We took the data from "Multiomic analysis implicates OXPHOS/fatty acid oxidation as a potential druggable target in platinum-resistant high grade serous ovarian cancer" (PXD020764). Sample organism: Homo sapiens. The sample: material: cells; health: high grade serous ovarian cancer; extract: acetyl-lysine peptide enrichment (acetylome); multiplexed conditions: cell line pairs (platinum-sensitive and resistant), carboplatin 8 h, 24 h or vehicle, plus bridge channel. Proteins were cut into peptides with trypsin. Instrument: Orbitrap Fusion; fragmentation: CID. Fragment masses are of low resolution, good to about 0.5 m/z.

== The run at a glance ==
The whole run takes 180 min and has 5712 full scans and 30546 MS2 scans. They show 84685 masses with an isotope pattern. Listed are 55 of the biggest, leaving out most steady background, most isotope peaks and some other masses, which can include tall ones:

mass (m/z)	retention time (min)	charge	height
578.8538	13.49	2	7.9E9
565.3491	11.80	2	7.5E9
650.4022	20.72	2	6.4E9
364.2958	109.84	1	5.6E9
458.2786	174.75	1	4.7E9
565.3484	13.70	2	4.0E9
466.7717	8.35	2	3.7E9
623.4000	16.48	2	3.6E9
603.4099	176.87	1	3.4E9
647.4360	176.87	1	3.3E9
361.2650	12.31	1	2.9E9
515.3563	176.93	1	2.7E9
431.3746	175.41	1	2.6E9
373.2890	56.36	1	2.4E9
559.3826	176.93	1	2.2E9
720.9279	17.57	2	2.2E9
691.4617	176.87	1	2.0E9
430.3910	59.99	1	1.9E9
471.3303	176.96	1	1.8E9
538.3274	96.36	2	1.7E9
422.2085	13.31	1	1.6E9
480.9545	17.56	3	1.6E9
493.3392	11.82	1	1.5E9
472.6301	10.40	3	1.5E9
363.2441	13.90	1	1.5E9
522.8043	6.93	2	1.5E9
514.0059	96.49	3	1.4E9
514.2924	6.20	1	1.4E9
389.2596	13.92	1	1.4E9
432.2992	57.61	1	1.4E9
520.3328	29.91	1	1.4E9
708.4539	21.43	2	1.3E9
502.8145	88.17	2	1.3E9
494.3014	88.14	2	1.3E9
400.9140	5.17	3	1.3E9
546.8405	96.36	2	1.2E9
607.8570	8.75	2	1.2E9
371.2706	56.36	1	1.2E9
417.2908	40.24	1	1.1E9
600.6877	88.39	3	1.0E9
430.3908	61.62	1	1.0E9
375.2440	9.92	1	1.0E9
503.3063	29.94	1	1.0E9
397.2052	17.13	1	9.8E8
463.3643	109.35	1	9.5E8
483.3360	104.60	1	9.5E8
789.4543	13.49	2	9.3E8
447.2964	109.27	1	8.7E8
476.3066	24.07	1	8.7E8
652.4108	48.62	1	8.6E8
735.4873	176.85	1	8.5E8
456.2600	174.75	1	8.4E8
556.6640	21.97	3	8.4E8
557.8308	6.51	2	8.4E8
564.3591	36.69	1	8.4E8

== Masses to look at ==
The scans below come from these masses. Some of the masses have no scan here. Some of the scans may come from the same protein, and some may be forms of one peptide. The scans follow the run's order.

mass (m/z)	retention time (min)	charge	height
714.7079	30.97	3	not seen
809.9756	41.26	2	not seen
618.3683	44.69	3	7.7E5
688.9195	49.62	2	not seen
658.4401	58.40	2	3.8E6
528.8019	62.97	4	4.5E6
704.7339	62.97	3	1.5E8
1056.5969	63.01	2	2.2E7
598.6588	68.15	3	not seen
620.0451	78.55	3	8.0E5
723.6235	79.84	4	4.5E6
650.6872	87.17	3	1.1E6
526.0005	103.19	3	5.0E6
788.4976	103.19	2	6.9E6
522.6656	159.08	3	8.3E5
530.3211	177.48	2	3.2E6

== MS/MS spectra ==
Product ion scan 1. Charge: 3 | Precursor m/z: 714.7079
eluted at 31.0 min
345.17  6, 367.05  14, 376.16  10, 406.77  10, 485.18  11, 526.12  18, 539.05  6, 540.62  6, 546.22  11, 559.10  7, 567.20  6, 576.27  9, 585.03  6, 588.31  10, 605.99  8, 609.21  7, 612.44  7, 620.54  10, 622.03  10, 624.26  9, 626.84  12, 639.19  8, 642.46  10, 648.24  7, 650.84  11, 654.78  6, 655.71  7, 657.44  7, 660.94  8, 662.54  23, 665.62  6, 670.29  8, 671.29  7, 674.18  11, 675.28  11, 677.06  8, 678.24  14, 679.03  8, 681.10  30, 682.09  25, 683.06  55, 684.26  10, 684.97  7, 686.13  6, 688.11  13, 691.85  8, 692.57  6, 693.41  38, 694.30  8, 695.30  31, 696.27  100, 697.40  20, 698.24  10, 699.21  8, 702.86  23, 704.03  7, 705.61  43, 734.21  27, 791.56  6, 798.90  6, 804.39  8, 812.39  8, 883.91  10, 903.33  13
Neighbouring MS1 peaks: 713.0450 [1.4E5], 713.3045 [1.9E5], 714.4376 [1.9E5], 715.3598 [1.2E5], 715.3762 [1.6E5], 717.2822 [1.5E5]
Candidate peptides:
* [TMT6plex]-NC[Carbamidomethyl]TAGAVYTYHEK[Acetyl]K[TMT6plex] (almost certain, 99%)
From: Nitric oxide synthase-interacting protein (NOSIP, Q9Y314)
Ions assigned:
345.17  6 <none>, 367.05  14 <none>, 376.16  10 <y1>, 406.77  10 <y4 2+>, 485.18  11 <none>, 526.12  18 <none>, 539.05  6 <none>, 540.62  6 <none>, 546.22  11 <y2>, 559.10  7 <none>, 567.20  6 <none>, 576.27  9 <none>, 585.03  6 <none>, 588.31  10 <none>, 605.99  8 <none>, 609.21  7 <none>, 612.44  7 <none>, 620.54  10 <y7 2+>, 622.03  10 <none>, 624.26  9 <none>, 626.84  12 <none>, 639.19  8 <none>, 642.46  10 <none>, 648.24  7 <none>, 650.84  11 <none>, 654.78  6 <none>, 655.71  7 <none>, 657.44  7 <none>, 660.94  8 <none>, 662.54  23 <none>, 665.62  6 <none>, 670.29  8 <none>, 671.29  7 <none>, 674.18  11 <none>, 675.28  11 <y3>, 677.06  8 <none>, 678.24  14 <none>, 679.03  8 <none>, 681.10  30 <none>, 682.09  25 <none>, 683.06  55 <none>, 684.26  10 <none>, 684.97  7 <none>, 686.13  6 <none>, 688.11  13 <none>, 691.85  8 <none>, 692.57  6 <none>, 693.41  38 <none>, 694.30  8 <none>, 695.30  31 <none>, 696.27  100 <none>, 697.40  20 <none>, 698.24  10 <none>, 699.21  8 <none>, 702.86  23 <none>, 704.03  7 <none>, 705.61  43 <y9 2+>, 734.21  27 <b11 2+ or y10 2+>, 791.56  6 <none>, 798.90  6 <b12 2+>, 804.39  8 <b6>, 812.39  8 <y4>, 883.91  10 <b13 2+>, 903.33  13 <b7>

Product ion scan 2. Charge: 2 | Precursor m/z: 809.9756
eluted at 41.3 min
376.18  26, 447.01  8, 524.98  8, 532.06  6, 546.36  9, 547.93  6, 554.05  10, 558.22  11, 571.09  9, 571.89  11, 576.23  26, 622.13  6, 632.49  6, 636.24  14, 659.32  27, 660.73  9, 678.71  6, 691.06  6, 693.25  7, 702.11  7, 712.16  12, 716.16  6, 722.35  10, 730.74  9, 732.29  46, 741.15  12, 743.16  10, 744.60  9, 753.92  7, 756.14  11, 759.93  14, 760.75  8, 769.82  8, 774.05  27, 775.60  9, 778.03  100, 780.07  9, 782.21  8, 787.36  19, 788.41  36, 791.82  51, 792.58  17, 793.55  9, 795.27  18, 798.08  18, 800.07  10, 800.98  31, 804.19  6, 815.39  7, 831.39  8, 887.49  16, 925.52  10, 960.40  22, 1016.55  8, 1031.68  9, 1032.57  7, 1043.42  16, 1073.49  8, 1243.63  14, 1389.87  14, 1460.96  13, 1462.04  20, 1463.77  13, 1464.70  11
Candidate peptides:
* [TMT6plex]-GSGTAEVELK[Acetyl]K[TMT6plex] (almost certain, 99%)
From: Pyruvate kinase PKM (PKM, P14618)
Ions assigned:
376.18  26 <y1>, 447.01  8 <none>, 524.98  8 <none>, 532.06  6 <none>, 546.36  9 <y2>, 547.93  6 <none>, 554.05  10 <none>, 558.22  11 <none>, 571.09  9 <none>, 571.89  11 <none>, 576.23  26 <none>, 622.13  6 <none>, 632.49  6 <none>, 636.24  14 <none>, 659.32  27 <y3>, 660.73  9 <none>, 678.71  6 <none>, 691.06  6 <none>, 693.25  7 <none>, 702.11  7 <none>, 712.16  12 <none>, 716.16  6 <none>, 722.35  10 <none>, 730.74  9 <none>, 732.29  46 <b6>, 741.15  12 <none>, 743.16  10 <none>, 744.60  9 <none>, 753.92  7 <none>, 756.14  11 <none>, 759.93  14 <none>, 760.75  8 <none>, 769.82  8 <none>, 774.05  27 <none>, 775.60  9 <none>, 778.03  100 <none>, 780.07  9 <none>, 782.21  8 <none>, 787.36  19 <none>, 788.41  36 <y4>, 791.82  51 <none>, 792.58  17 <none>, 793.55  9 <none>, 795.27  18 <none>, 798.08  18 <none>, 800.07  10 <none>, 800.98  31 <p-H2O 2+>, 804.19  6 <none>, 815.39  7 <none>, 831.39  8 <b7>, 887.49  16 <y5>, 925.52  10 <none>, 960.40  22 <b8>, 1016.55  8 <y6>, 1031.68  9 <none>, 1032.57  7 <none>, 1043.42  16 <none>, 1073.49  8 <b9>, 1243.63  14 <b10>, 1389.87  14 <none>, 1460.96  13 <none>, 1462.04  20 <none>, 1463.77  13 <none>, 1464.70  11 <none>

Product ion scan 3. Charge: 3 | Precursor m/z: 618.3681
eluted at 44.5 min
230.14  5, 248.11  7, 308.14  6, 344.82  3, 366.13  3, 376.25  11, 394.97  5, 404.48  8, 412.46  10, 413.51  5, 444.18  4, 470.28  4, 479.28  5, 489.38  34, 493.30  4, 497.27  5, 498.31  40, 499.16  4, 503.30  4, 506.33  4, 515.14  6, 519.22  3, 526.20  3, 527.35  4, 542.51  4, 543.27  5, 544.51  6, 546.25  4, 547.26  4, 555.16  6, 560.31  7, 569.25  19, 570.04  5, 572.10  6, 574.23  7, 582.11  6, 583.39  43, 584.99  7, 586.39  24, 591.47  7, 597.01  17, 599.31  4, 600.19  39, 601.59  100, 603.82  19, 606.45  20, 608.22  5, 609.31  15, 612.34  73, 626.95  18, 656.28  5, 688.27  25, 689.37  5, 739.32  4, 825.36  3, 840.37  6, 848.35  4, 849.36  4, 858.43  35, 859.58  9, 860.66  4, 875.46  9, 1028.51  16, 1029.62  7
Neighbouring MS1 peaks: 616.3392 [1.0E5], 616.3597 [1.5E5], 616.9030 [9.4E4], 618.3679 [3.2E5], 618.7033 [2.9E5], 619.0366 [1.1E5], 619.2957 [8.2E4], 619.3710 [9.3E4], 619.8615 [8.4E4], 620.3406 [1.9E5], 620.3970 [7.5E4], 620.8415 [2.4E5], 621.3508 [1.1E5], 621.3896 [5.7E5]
Candidate peptides:
* [TMT6plex]-TLVLSDK[Acetyl]HSPQK[TMT6plex] (almost certain, 99%)
From: Histone-lysine N-methyltransferase 2C (KMT2C, Q8NEZ4)
Ions assigned:
230.14  5 <none>, 248.11  7 <none>, 308.14  6 <none>, 344.82  3 <none>, 366.13  3 <none>, 376.25  11 <y1>, 394.97  5 <none>, 404.48  8 <none>, 412.46  10 <none>, 413.51  5 <none>, 444.18  4 <b2>, 470.28  4 <none>, 479.28  5 <none>, 489.38  34 <y6-H2O 2+>, 493.30  4 <none>, 497.27  5 <none>, 498.31  40 <y6 2+>, 499.16  4 <none>, 503.30  4 <none>, 506.33  4 <none>, 515.14  6 <none>, 519.22  3 <none>, 526.20  3 <none>, 527.35  4 <none>, 542.51  4 <none>, 543.27  5 <b3>, 544.51  6 <none>, 546.25  4 <none>, 547.26  4 <none>, 555.16  6 <none>, 560.31  7 <none>, 569.25  19 <none>, 570.04  5 <none>, 572.10  6 <none>, 574.23  7 <none>, 582.11  6 <none>, 583.39  43 <b8 2+>, 584.99  7 <none>, 586.39  24 <none>, 591.47  7 <none>, 597.01  17 <none>, 599.31  4 <y8 2+>, 600.19  39 <none>, 601.59  100 <none>, 603.82  19 <none>, 606.45  20 <none>, 608.22  5 <none>, 609.31  15 <none>, 612.34  73 <p-H2O 3+>, 626.95  18 <b9 2+>, 656.28  5 <none>, 688.27  25 <y4>, 689.37  5 <y4 isotope>, 739.32  4 <b11 2+>, 825.36  3 <y5>, 840.37  6 <none>, 848.35  4 <none>, 849.36  4 <none>, 858.43  35 <b6>, 859.58  9 <b6 isotope>, 860.66  4 <none>, 875.46  9 <none>, 1028.51  16 <b7>, 1029.62  7 <b7 isotope>

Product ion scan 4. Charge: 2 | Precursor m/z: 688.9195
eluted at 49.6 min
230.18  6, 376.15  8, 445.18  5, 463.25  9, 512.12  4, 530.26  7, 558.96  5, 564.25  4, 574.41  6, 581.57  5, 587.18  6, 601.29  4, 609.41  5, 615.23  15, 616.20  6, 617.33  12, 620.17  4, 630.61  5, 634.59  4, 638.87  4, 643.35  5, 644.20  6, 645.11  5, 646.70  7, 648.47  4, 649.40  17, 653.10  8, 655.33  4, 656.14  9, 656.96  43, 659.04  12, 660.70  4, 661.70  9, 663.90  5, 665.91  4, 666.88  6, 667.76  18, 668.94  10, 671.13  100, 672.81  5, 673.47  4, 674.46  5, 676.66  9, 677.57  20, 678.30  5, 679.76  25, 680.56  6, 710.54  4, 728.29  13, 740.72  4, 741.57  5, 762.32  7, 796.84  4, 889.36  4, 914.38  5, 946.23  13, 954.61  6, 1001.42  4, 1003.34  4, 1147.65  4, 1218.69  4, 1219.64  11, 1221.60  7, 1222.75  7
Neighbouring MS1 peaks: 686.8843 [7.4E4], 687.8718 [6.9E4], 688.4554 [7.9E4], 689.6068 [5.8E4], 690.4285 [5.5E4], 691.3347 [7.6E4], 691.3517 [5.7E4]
Candidate peptides:
* [TMT6plex]-GSAK[Acetyl]IWSK[TMT6plex] (almost certain, 99%)
From: COP9 signalosome complex subunit 7a (COPS7A, Q9UBW8)
Ions assigned:
230.18  6 <none>, 376.15  8 <y1>, 445.18  5 <none>, 463.25  9 <y2>, 512.12  4 <none>, 530.26  7 <none>, 558.96  5 <none>, 564.25  4 <none>, 574.41  6 <none>, 581.57  5 <none>, 587.18  6 <none>, 601.29  4 <none>, 609.41  5 <none>, 615.23  15 <b4>, 616.20  6 <b4 isotope>, 617.33  12 <none>, 620.17  4 <none>, 630.61  5 <none>, 634.59  4 <none>, 638.87  4 <none>, 643.35  5 <none>, 644.20  6 <none>, 645.11  5 <none>, 646.70  7 <none>, 648.47  4 <none>, 649.40  17 <y3>, 653.10  8 <none>, 655.33  4 <none>, 656.14  9 <none>, 656.96  43 <none>, 659.04  12 <none>, 660.70  4 <none>, 661.70  9 <none>, 663.90  5 <none>, 665.91  4 <none>, 666.88  6 <none>, 667.76  18 <none>, 668.94  10 <none>, 671.13  100 <none>, 672.81  5 <none>, 673.47  4 <none>, 674.46  5 <none>, 676.66  9 <none>, 677.57  20 <none>, 678.30  5 <none>, 679.76  25 <p-H2O 2+>, 680.56  6 <none>, 710.54  4 <none>, 728.29  13 <b5>, 740.72  4 <none>, 741.57  5 <none>, 762.32  7 <y4>, 796.84  4 <none>, 889.36  4 <none>, 914.38  5 <b6>, 946.23  13 <none>, 954.61  6 <none>, 1001.42  4 <b7>, 1003.34  4 <none>, 1147.65  4 <none>, 1218.69  4 <none>, 1219.64  11 <none>, 1221.60  7 <none>, 1222.75  7 <none>

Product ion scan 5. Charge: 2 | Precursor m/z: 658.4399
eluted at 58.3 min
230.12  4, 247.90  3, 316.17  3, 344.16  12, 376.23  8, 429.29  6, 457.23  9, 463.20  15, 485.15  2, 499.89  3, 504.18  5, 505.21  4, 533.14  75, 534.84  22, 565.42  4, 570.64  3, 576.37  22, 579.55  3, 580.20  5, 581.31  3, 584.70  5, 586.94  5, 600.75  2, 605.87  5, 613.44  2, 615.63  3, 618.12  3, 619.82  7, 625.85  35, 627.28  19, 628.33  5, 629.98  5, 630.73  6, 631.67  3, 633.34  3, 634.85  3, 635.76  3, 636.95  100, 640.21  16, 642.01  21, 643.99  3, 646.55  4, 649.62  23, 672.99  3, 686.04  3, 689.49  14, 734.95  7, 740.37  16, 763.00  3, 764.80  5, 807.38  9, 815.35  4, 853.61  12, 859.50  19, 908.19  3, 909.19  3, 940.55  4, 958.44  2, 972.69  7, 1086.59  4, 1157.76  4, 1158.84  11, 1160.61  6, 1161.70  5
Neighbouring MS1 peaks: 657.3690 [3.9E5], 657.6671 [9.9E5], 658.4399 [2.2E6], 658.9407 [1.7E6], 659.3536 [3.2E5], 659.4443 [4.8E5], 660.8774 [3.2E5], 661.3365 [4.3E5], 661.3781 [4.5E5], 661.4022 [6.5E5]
Candidate peptides:
* [TMT6plex]-NIK[Acetyl]IISK[TMT6plex] (almost certain, 99%)
From: Pyruvate kinase PKM (PKM, P14618)
Ions assigned:
230.12  4 <none>, 247.90  3 <none>, 316.17  3 <a1>, 344.16  12 <b1>, 376.23  8 <y1>, 429.29  6 <a2>, 457.23  9 <b2>, 463.20  15 <y2>, 485.15  2 <none>, 499.89  3 <none>, 504.18  5 <none>, 505.21  4 <none>, 533.14  75 <none>, 534.84  22 <none>, 565.42  4 <none>, 570.64  3 <none>, 576.37  22 <y3>, 579.55  3 <none>, 580.20  5 <none>, 581.31  3 <none>, 584.70  5 <none>, 586.94  5 <none>, 600.75  2 <none>, 605.87  5 <none>, 613.44  2 <none>, 615.63  3 <none>, 618.12  3 <none>, 619.82  7 <none>, 625.85  35 <none>, 627.28  19 <b3>, 628.33  5 <b3 isotope>, 629.98  5 <none>, 630.73  6 <none>, 631.67  3 <none>, 633.34  3 <none>, 634.85  3 <none>, 635.76  3 <none>, 636.95  100 <none>, 640.21  16 <none>, 642.01  21 <none>, 643.99  3 <none>, 646.55  4 <none>, 649.62  23 <p-H2O 2+>, 672.99  3 <none>, 686.04  3 <none>, 689.49  14 <y4>, 734.95  7 <none>, 740.37  16 <b4>, 763.00  3 <none>, 764.80  5 <none>, 807.38  9 <none>, 815.35  4 <none>, 853.61  12 <b5>, 859.50  19 <y5>, 908.19  3 <none>, 909.19  3 <none>, 940.55  4 <b6>, 958.44  2 <none>, 972.69  7 <y6>, 1086.59  4 <none>, 1157.76  4 <none>, 1158.84  11 <none>, 1160.61  6 <none>, 1161.70  5 <none>

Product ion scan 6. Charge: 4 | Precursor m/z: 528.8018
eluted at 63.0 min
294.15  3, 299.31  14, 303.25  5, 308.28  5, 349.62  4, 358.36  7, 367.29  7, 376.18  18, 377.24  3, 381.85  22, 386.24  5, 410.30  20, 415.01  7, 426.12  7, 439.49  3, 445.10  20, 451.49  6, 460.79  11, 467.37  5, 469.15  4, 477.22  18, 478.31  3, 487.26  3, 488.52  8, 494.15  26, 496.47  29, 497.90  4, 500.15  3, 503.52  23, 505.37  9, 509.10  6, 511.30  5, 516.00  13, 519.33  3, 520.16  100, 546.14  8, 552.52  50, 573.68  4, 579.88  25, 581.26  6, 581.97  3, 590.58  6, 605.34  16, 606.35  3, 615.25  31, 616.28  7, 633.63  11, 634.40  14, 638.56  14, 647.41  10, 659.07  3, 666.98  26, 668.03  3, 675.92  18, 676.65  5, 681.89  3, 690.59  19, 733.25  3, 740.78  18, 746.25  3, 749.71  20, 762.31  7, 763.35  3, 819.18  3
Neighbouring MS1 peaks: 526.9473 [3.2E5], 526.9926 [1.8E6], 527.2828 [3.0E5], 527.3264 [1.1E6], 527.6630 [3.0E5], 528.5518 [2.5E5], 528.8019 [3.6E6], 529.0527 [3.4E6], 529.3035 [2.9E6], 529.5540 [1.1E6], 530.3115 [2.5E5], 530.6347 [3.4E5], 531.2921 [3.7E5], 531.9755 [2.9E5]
Candidate peptides:
* [TMT6plex]-GVTQFGNK[Acetyl]YIQQTK[TMT6plex] (almost certain, 99%)
From: Cleavage and polyadenylation specificity factor subunit 5 (NUDT21, O43809)
Ions assigned:
294.15  3 <none>, 299.31  14 <none>, 303.25  5 <none>, 308.28  5 <none>, 349.62  4 <none>, 358.36  7 <none>, 367.29  7 <none>, 376.18  18 <y1>, 377.24  3 <y1 isotope>, 381.85  22 <none>, 386.24  5 <b2>, 410.30  20 <none>, 415.01  7 <none>, 426.12  7 <none>, 439.49  3 <none>, 445.10  20 <none>, 451.49  6 <none>, 460.79  11 <none>, 467.37  5 <none>, 469.15  4 <none>, 477.22  18 <y2>, 478.31  3 <y2 isotope>, 487.26  3 <b3>, 488.52  8 <none>, 494.15  26 <none>, 496.47  29 <none>, 497.90  4 <none>, 500.15  3 <none>, 503.52  23 <none>, 505.37  9 <y6 2+>, 509.10  6 <none>, 511.30  5 <none>, 516.00  13 <none>, 519.33  3 <none>, 520.16  100 <none>, 546.14  8 <none>, 552.52  50 <b8 2+>, 573.68  4 <none>, 579.88  25 <none>, 581.26  6 <none>, 581.97  3 <none>, 590.58  6 <none>, 605.34  16 <y3>, 606.35  3 <y3 isotope>, 615.25  31 <b4>, 616.28  7 <b4 isotope>, 633.63  11 <b9 2+>, 634.40  14 <none>, 638.56  14 <none>, 647.41  10 <y8 2+>, 659.07  3 <none>, 666.98  26 <y9-H2O 2+>, 668.03  3 <none>, 675.92  18 <y9 2+>, 676.65  5 <none>, 681.89  3 <none>, 690.59  19 <b10 2+>, 733.25  3 <y4>, 740.78  18 <none>, 746.25  3 <none>, 749.71  20 <y10 2+>, 762.31  7 <b5>, 763.35  3 <b5 isotope>, 819.18  3 <none>

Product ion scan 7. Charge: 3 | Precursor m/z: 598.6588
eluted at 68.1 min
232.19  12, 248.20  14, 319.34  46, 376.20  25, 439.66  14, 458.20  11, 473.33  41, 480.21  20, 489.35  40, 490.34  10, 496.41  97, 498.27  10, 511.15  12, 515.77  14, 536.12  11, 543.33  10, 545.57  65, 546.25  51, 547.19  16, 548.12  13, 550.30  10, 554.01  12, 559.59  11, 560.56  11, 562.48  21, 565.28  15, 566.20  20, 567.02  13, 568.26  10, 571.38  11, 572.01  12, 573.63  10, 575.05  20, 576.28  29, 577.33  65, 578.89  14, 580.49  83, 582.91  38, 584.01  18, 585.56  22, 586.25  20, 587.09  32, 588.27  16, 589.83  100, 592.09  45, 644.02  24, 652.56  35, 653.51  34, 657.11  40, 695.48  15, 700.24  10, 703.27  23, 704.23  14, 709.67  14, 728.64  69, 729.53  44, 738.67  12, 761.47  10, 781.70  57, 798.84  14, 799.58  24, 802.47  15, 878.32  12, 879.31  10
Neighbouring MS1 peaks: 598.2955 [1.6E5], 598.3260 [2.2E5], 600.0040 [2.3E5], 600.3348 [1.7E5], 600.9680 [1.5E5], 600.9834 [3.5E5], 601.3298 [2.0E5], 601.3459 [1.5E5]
Candidate peptides:
* [TMT6plex]-C[Carbamidomethyl]C[Carbamidomethyl]SGAIIVLTK[Acetyl]SGR via the M+1 peak (almost certain, 99%)
From: Pyruvate kinase PKM (PKM, P14618)
Ions assigned:
232.19  12 <y2>, 248.20  14 <none>, 319.34  46 <y3>, 376.20  25 <none>, 439.66  14 <none>, 458.20  11 <y8 2+>, 473.33  41 <none>, 480.21  20 <none>, 489.35  40 <y4>, 490.34  10 <y4 isotope>, 496.41  97 <b7 2+>, 498.27  10 <none>, 511.15  12 <none>, 515.77  14 <none>, 536.12  11 <none>, 543.33  10 <none>, 545.57  65 <b8 2+>, 546.25  51 <none>, 547.19  16 <none>, 548.12  13 <none>, 550.30  10 <b2 or y10 2+>, 554.01  12 <none>, 559.59  11 <none>, 560.56  11 <none>, 562.48  21 <none>, 565.28  15 <none>, 566.20  20 <none>, 567.02  13 <none>, 568.26  10 <none>, 571.38  11 <none>, 572.01  12 <none>, 573.63  10 <none>, 575.05  20 <none>, 576.28  29 <none>, 577.33  65 <none>, 578.89  14 <y11 2+>, 580.49  83 <none>, 582.91  38 <none>, 584.01  18 <none>, 585.56  22 <none>, 586.25  20 <none>, 587.09  32 <none>, 588.27  16 <none>, 589.83  100 <none>, 592.09  45 <none>, 644.02  24 <none>, 652.56  35 <none>, 653.51  34 <none>, 657.11  40 <none>, 695.48  15 <none>, 700.24  10 <none>, 703.27  23 <y6>, 704.23  14 <y6 isotope>, 709.67  14 <none>, 728.64  69 <none>, 729.53  44 <none>, 738.67  12 <none>, 761.47  10 <none>, 781.70  57 <b12 2+>, 798.84  14 <none>, 799.58  24 <none>, 802.47  15 <y7>, 878.32  12 <b6>, 879.31  10 <none>

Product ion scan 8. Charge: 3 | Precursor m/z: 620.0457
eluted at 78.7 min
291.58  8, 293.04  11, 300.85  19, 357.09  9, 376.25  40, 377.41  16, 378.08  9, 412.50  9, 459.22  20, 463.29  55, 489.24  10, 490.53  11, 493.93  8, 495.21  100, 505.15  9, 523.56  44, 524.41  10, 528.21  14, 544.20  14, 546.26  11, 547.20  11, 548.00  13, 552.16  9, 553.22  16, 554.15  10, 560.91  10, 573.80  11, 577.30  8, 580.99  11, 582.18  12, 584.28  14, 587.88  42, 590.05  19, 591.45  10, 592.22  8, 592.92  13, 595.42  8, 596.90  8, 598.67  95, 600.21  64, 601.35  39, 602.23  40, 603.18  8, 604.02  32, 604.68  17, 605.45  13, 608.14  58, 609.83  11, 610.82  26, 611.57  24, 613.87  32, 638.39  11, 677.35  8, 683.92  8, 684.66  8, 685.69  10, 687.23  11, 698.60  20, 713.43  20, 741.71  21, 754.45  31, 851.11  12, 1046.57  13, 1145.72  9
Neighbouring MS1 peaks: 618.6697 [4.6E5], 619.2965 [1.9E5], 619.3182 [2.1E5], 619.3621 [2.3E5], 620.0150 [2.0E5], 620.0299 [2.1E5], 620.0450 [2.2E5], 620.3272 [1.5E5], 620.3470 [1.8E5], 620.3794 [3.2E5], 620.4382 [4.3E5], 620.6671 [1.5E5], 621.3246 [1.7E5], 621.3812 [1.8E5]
Candidate peptides:
* [TMT6plex]-IVAAK[Acetyl]YEVIHSK[TMT6plex] (almost certain, 99%)
From: PHD finger protein 3 (PHF3, Q92576)
Ions assigned:
291.58  8 <none>, 293.04  11 <none>, 300.85  19 <y3 2+>, 357.09  9 <none>, 376.25  40 <y1>, 377.41  16 <none>, 378.08  9 <none>, 412.50  9 <none>, 459.22  20 <b6 2+>, 463.29  55 <y2>, 489.24  10 <none>, 490.53  11 <none>, 493.93  8 <none>, 495.21  100 <b11 3+>, 505.15  9 <none>, 523.56  44 <b7 2+>, 524.41  10 <none>, 528.21  14 <none>, 544.20  14 <none>, 546.26  11 <none>, 547.20  11 <none>, 548.00  13 <none>, 552.16  9 <none>, 553.22  16 <none>, 554.15  10 <none>, 560.91  10 <none>, 573.80  11 <b8 2+>, 577.30  8 <none>, 580.99  11 <none>, 582.18  12 <none>, 584.28  14 <b4>, 587.88  42 <none>, 590.05  19 <none>, 591.45  10 <none>, 592.22  8 <none>, 592.92  13 <none>, 595.42  8 <none>, 596.90  8 <none>, 598.67  95 <none>, 600.21  64 <y3>, 601.35  39 <none>, 602.23  40 <none>, 603.18  8 <none>, 604.02  32 <none>, 604.68  17 <none>, 605.45  13 <none>, 608.14  58 <none>, 609.83  11 <none>, 610.82  26 <none>, 611.57  24 <none>, 613.87  32 <none>, 638.39  11 <none>, 677.35  8 <none>, 683.92  8 <none>, 684.66  8 <none>, 685.69  10 <none>, 687.23  11 <none>, 698.60  20 <b10 2+>, 713.43  20 <y4>, 741.71  21 <none>, 754.45  31 <b5>, 851.11  12 <none>, 1046.57  13 <b7>, 1145.72  9 <b8>

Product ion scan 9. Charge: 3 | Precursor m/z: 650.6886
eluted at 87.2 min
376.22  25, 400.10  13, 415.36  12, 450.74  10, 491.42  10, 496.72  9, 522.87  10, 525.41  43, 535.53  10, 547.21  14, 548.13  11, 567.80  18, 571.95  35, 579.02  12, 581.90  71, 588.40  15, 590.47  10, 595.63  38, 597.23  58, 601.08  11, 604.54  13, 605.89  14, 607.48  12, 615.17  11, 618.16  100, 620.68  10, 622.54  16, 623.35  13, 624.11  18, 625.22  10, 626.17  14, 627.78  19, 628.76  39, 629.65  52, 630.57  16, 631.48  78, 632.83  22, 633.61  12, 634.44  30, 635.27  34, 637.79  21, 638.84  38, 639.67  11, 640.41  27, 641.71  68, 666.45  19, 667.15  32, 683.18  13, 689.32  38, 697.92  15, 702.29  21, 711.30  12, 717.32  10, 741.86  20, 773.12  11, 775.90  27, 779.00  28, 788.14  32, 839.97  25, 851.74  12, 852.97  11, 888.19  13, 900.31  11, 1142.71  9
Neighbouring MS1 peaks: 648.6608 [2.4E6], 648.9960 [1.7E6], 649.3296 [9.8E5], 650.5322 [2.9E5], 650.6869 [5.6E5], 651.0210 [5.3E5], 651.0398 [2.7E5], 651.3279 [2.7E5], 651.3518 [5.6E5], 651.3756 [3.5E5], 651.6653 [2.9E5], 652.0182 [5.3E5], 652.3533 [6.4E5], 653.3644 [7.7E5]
Candidate peptides:
* [TMT6plex]-SHYVLYGLVAAM[Oxidation]QPR (almost certain, 99%)
From: 26S proteasome non-ATPase regulatory subunit 2 (PSMD2, Q13200)
Ions assigned:
376.22  25 <none>, 400.10  13 <y3>, 415.36  12 <b5 2+>, 450.74  10 <none>, 491.42  10 <none>, 496.72  9 <b6 2+>, 522.87  10 <none>, 525.41  43 <b7 2+>, 535.53  10 <none>, 547.21  14 <y4>, 548.13  11 <none>, 567.80  18 <none>, 571.95  35 <none>, 579.02  12 <none>, 581.90  71 <b8 2+>, 588.40  15 <none>, 590.47  10 <none>, 595.63  38 <none>, 597.23  58 <none>, 601.08  11 <none>, 604.54  13 <none>, 605.89  14 <none>, 607.48  12 <none>, 615.17  11 <none>, 618.16  100 <y5>, 620.68  10 <none>, 622.54  16 <none>, 623.35  13 <none>, 624.11  18 <none>, 625.22  10 <none>, 626.17  14 <none>, 627.78  19 <none>, 628.76  39 <none>, 629.65  52 <none>, 630.57  16 <none>, 631.48  78 <b9 2+>, 632.83  22 <none>, 633.61  12 <none>, 634.44  30 <none>, 635.27  34 <none>, 637.79  21 <none>, 638.84  38 <none>, 639.67  11 <none>, 640.41  27 <none>, 641.71  68 <none>, 666.45  19 <none>, 667.15  32 <y12 2+ or b10 2+>, 683.18  13 <none>, 689.32  38 <y6>, 697.92  15 <none>, 702.29  21 <b11 2+>, 711.30  12 <none>, 717.32  10 <none>, 741.86  20 <none>, 773.12  11 <none>, 775.90  27 <b12 2+>, 779.00  28 <none>, 788.14  32 <y7>, 839.97  25 <b13 2+>, 851.74  12 <none>, 852.97  11 <none>, 888.19  13 <none>, 900.31  11 <none>, 1142.71  9 <none>

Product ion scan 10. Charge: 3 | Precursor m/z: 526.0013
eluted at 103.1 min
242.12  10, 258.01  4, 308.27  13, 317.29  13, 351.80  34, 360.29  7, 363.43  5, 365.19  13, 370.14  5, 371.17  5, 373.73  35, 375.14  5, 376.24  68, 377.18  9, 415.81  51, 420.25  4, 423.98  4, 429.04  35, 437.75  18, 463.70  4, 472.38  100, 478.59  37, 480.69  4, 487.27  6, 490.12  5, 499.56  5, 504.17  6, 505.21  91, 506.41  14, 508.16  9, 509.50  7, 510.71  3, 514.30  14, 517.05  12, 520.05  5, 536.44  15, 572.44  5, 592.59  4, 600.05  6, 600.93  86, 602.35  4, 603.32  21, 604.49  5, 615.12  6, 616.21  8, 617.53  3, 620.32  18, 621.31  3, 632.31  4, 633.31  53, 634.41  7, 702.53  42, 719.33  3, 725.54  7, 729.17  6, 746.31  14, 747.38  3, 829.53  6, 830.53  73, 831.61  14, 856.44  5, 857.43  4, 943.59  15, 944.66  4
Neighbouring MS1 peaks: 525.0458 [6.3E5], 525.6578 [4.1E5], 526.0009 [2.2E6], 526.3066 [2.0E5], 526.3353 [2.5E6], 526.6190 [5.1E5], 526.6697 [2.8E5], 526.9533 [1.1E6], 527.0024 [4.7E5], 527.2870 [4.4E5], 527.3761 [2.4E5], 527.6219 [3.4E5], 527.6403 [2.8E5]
Candidate peptides:
* [TMT6plex]-LFLVQLQEK[TMT6plex] (almost certain, 99%)
From: Cleavage and polyadenylation specificity factor subunit 5 (NUDT21, O43809)
Ions assigned:
242.12  10 <none>, 258.01  4 <none>, 308.27  13 <none>, 317.29  13 <y3 2+>, 351.80  34 <b4 2+>, 360.29  7 <none>, 363.43  5 <none>, 365.19  13 <y4-NH3 2+ or y4-H2O 2+>, 370.14  5 <none>, 371.17  5 <none>, 373.73  35 <y4 2+>, 375.14  5 <none>, 376.24  68 <y1>, 377.18  9 <y1 isotope>, 415.81  51 <b5 2+>, 420.25  4 <none>, 423.98  4 <none>, 429.04  35 <none>, 437.75  18 <y5 2+>, 463.70  4 <none>, 472.38  100 <b6 2+>, 478.59  37 <none>, 480.69  4 <none>, 487.27  6 <none>, 490.12  5 <none>, 499.56  5 <none>, 504.17  6 <none>, 505.21  91 <y2>, 506.41  14 <y2 isotope>, 508.16  9 <none>, 509.50  7 <none>, 510.71  3 <none>, 514.30  14 <none>, 517.05  12 <none>, 520.05  5 <none>, 536.44  15 <b7 2+>, 572.44  5 <none>, 592.59  4 <none>, 600.05  6 <none>, 600.93  86 <b8 2+>, 602.35  4 <none>, 603.32  21 <b3>, 604.49  5 <b3 isotope>, 615.12  6 <none>, 616.21  8 <none>, 617.53  3 <y8 2+>, 620.32  18 <none>, 621.31  3 <none>, 632.31  4 <none>, 633.31  53 <y3>, 634.41  7 <y3 isotope>, 702.53  42 <b4>, 719.33  3 <none>, 725.54  7 <none>, 729.17  6 <none>, 746.31  14 <y4>, 747.38  3 <y4 isotope>, 829.53  6 <none>, 830.53  73 <b5>, 831.61  14 <b5 isotope>, 856.44  5 <y5-H2O>, 857.43  4 <none>, 943.59  15 <b6>, 944.66  4 <b6 isotope>

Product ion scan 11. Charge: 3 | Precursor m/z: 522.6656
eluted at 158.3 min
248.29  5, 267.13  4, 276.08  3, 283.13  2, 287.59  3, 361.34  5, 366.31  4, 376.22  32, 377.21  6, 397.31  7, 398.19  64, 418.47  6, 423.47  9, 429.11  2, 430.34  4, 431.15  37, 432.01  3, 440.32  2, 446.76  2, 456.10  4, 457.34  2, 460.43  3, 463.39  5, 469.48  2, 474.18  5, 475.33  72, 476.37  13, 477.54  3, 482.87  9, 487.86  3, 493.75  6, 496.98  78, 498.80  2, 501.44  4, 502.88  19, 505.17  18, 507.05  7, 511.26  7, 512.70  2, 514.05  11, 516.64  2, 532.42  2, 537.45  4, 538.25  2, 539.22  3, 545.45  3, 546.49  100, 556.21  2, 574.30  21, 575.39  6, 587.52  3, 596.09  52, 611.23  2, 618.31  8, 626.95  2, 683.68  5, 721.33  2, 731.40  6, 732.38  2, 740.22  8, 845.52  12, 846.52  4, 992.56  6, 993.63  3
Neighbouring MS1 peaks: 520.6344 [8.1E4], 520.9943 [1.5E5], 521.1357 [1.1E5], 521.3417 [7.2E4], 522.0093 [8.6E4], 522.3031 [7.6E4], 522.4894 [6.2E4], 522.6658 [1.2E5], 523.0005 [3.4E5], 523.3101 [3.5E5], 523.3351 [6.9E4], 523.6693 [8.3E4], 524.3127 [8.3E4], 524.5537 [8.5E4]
Candidate peptides:
* [TMT6plex]-GFALLNFVVK[TMT6plex] (almost certain, 99%)
From: Procollagen-lysine,2-oxoglutarate 5-dioxygenase 2 (PLOD2, O00469)
Ions assigned:
248.29  5 <none>, 267.13  4 <none>, 276.08  3 <none>, 283.13  2 <none>, 287.59  3 <none>, 361.34  5 <none>, 366.31  4 <b5 2+>, 376.22  32 <y1>, 377.21  6 <y1 isotope>, 397.31  7 <none>, 398.19  64 <none>, 418.47  6 <none>, 423.47  9 <b6 2+>, 429.11  2 <none>, 430.34  4 <none>, 431.15  37 <none>, 432.01  3 <none>, 440.32  2 <none>, 446.76  2 <none>, 456.10  4 <none>, 457.34  2 <none>, 460.43  3 <none>, 463.39  5 <none>, 469.48  2 <none>, 474.18  5 <none>, 475.33  72 <y2>, 476.37  13 <y2 isotope>, 477.54  3 <none>, 482.87  9 <none>, 487.86  3 <none>, 493.75  6 <none>, 496.98  78 <b7 2+>, 498.80  2 <none>, 501.44  4 <none>, 502.88  19 <none>, 505.17  18 <b3>, 507.05  7 <none>, 511.26  7 <none>, 512.70  2 <none>, 514.05  11 <none>, 516.64  2 <none>, 532.42  2 <none>, 537.45  4 <none>, 538.25  2 <none>, 539.22  3 <none>, 545.45  3 <none>, 546.49  100 <b8 2+>, 556.21  2 <none>, 574.30  21 <y3>, 575.39  6 <y3 isotope>, 587.52  3 <none>, 596.09  52 <b9 2+>, 611.23  2 <none>, 618.31  8 <b4>, 626.95  2 <none>, 683.68  5 <none>, 721.33  2 <none>, 731.40  6 <b5>, 732.38  2 <b5 isotope>, 740.22  8 <none>, 845.52  12 <b6>, 846.52  4 <b6 isotope>, 992.56  6 <b7>, 993.63  3 <b7 isotope>

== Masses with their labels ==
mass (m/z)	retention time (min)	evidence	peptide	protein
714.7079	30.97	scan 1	[TMT6plex]-NC[Carbamidomethyl]TAGAVYTYHEK[Acetyl]K[TMT6plex]	NOSIP
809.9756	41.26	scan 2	[TMT6plex]-GSGTAEVELK[Acetyl]K[TMT6plex]	PKM
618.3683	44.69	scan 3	[TMT6plex]-TLVLSDK[Acetyl]HSPQK[TMT6plex]	KMT2C
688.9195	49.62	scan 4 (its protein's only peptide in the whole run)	[TMT6plex]-GSAK[Acetyl]IWSK[TMT6plex]	COPS7A (rests on one peptide)
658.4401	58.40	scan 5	[TMT6plex]-NIK[Acetyl]IISK[TMT6plex]	PKM
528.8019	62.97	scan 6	[TMT6plex]-GVTQFGNK[Acetyl]YIQQTK[TMT6plex]	NUDT21
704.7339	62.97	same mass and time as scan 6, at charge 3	[TMT6plex]-GVTQFGNK[Acetyl]YIQQTK[TMT6plex]	NUDT21
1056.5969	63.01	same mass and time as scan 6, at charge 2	[TMT6plex]-GVTQFGNK[Acetyl]YIQQTK[TMT6plex]	NUDT21
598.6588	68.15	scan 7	[TMT6plex]-C[Carbamidomethyl]C[Carbamidomethyl]SGAIIVLTK[Acetyl]SGR via the M+1 peak	PKM
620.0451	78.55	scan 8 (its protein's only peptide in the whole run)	[TMT6plex]-IVAAK[Acetyl]YEVIHSK[TMT6plex]	PHF3 (rests on one peptide)
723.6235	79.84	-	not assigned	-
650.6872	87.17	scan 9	[TMT6plex]-SHYVLYGLVAAM[Oxidation]QPR	PSMD2
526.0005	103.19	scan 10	[TMT6plex]-LFLVQLQEK[TMT6plex]	NUDT21
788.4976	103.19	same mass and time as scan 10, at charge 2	[TMT6plex]-LFLVQLQEK[TMT6plex]	NUDT21
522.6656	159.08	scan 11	[TMT6plex]-GFALLNFVVK[TMT6plex]	PLOD2
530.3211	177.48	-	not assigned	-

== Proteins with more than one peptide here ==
- Scans 2, 5 and 7: 3 peptides of Pyruvate kinase PKM (PKM, P14618). These scans cover residues 126-136, 264-270 and 423-436 of its 531 residues.
- Scans 6 and 10: 2 peptides of Cleavage and polyadenylation specificity factor subunit 5 (NUDT21, O43809). These scans cover residues 16-29 and 174-182 of its 227 residues.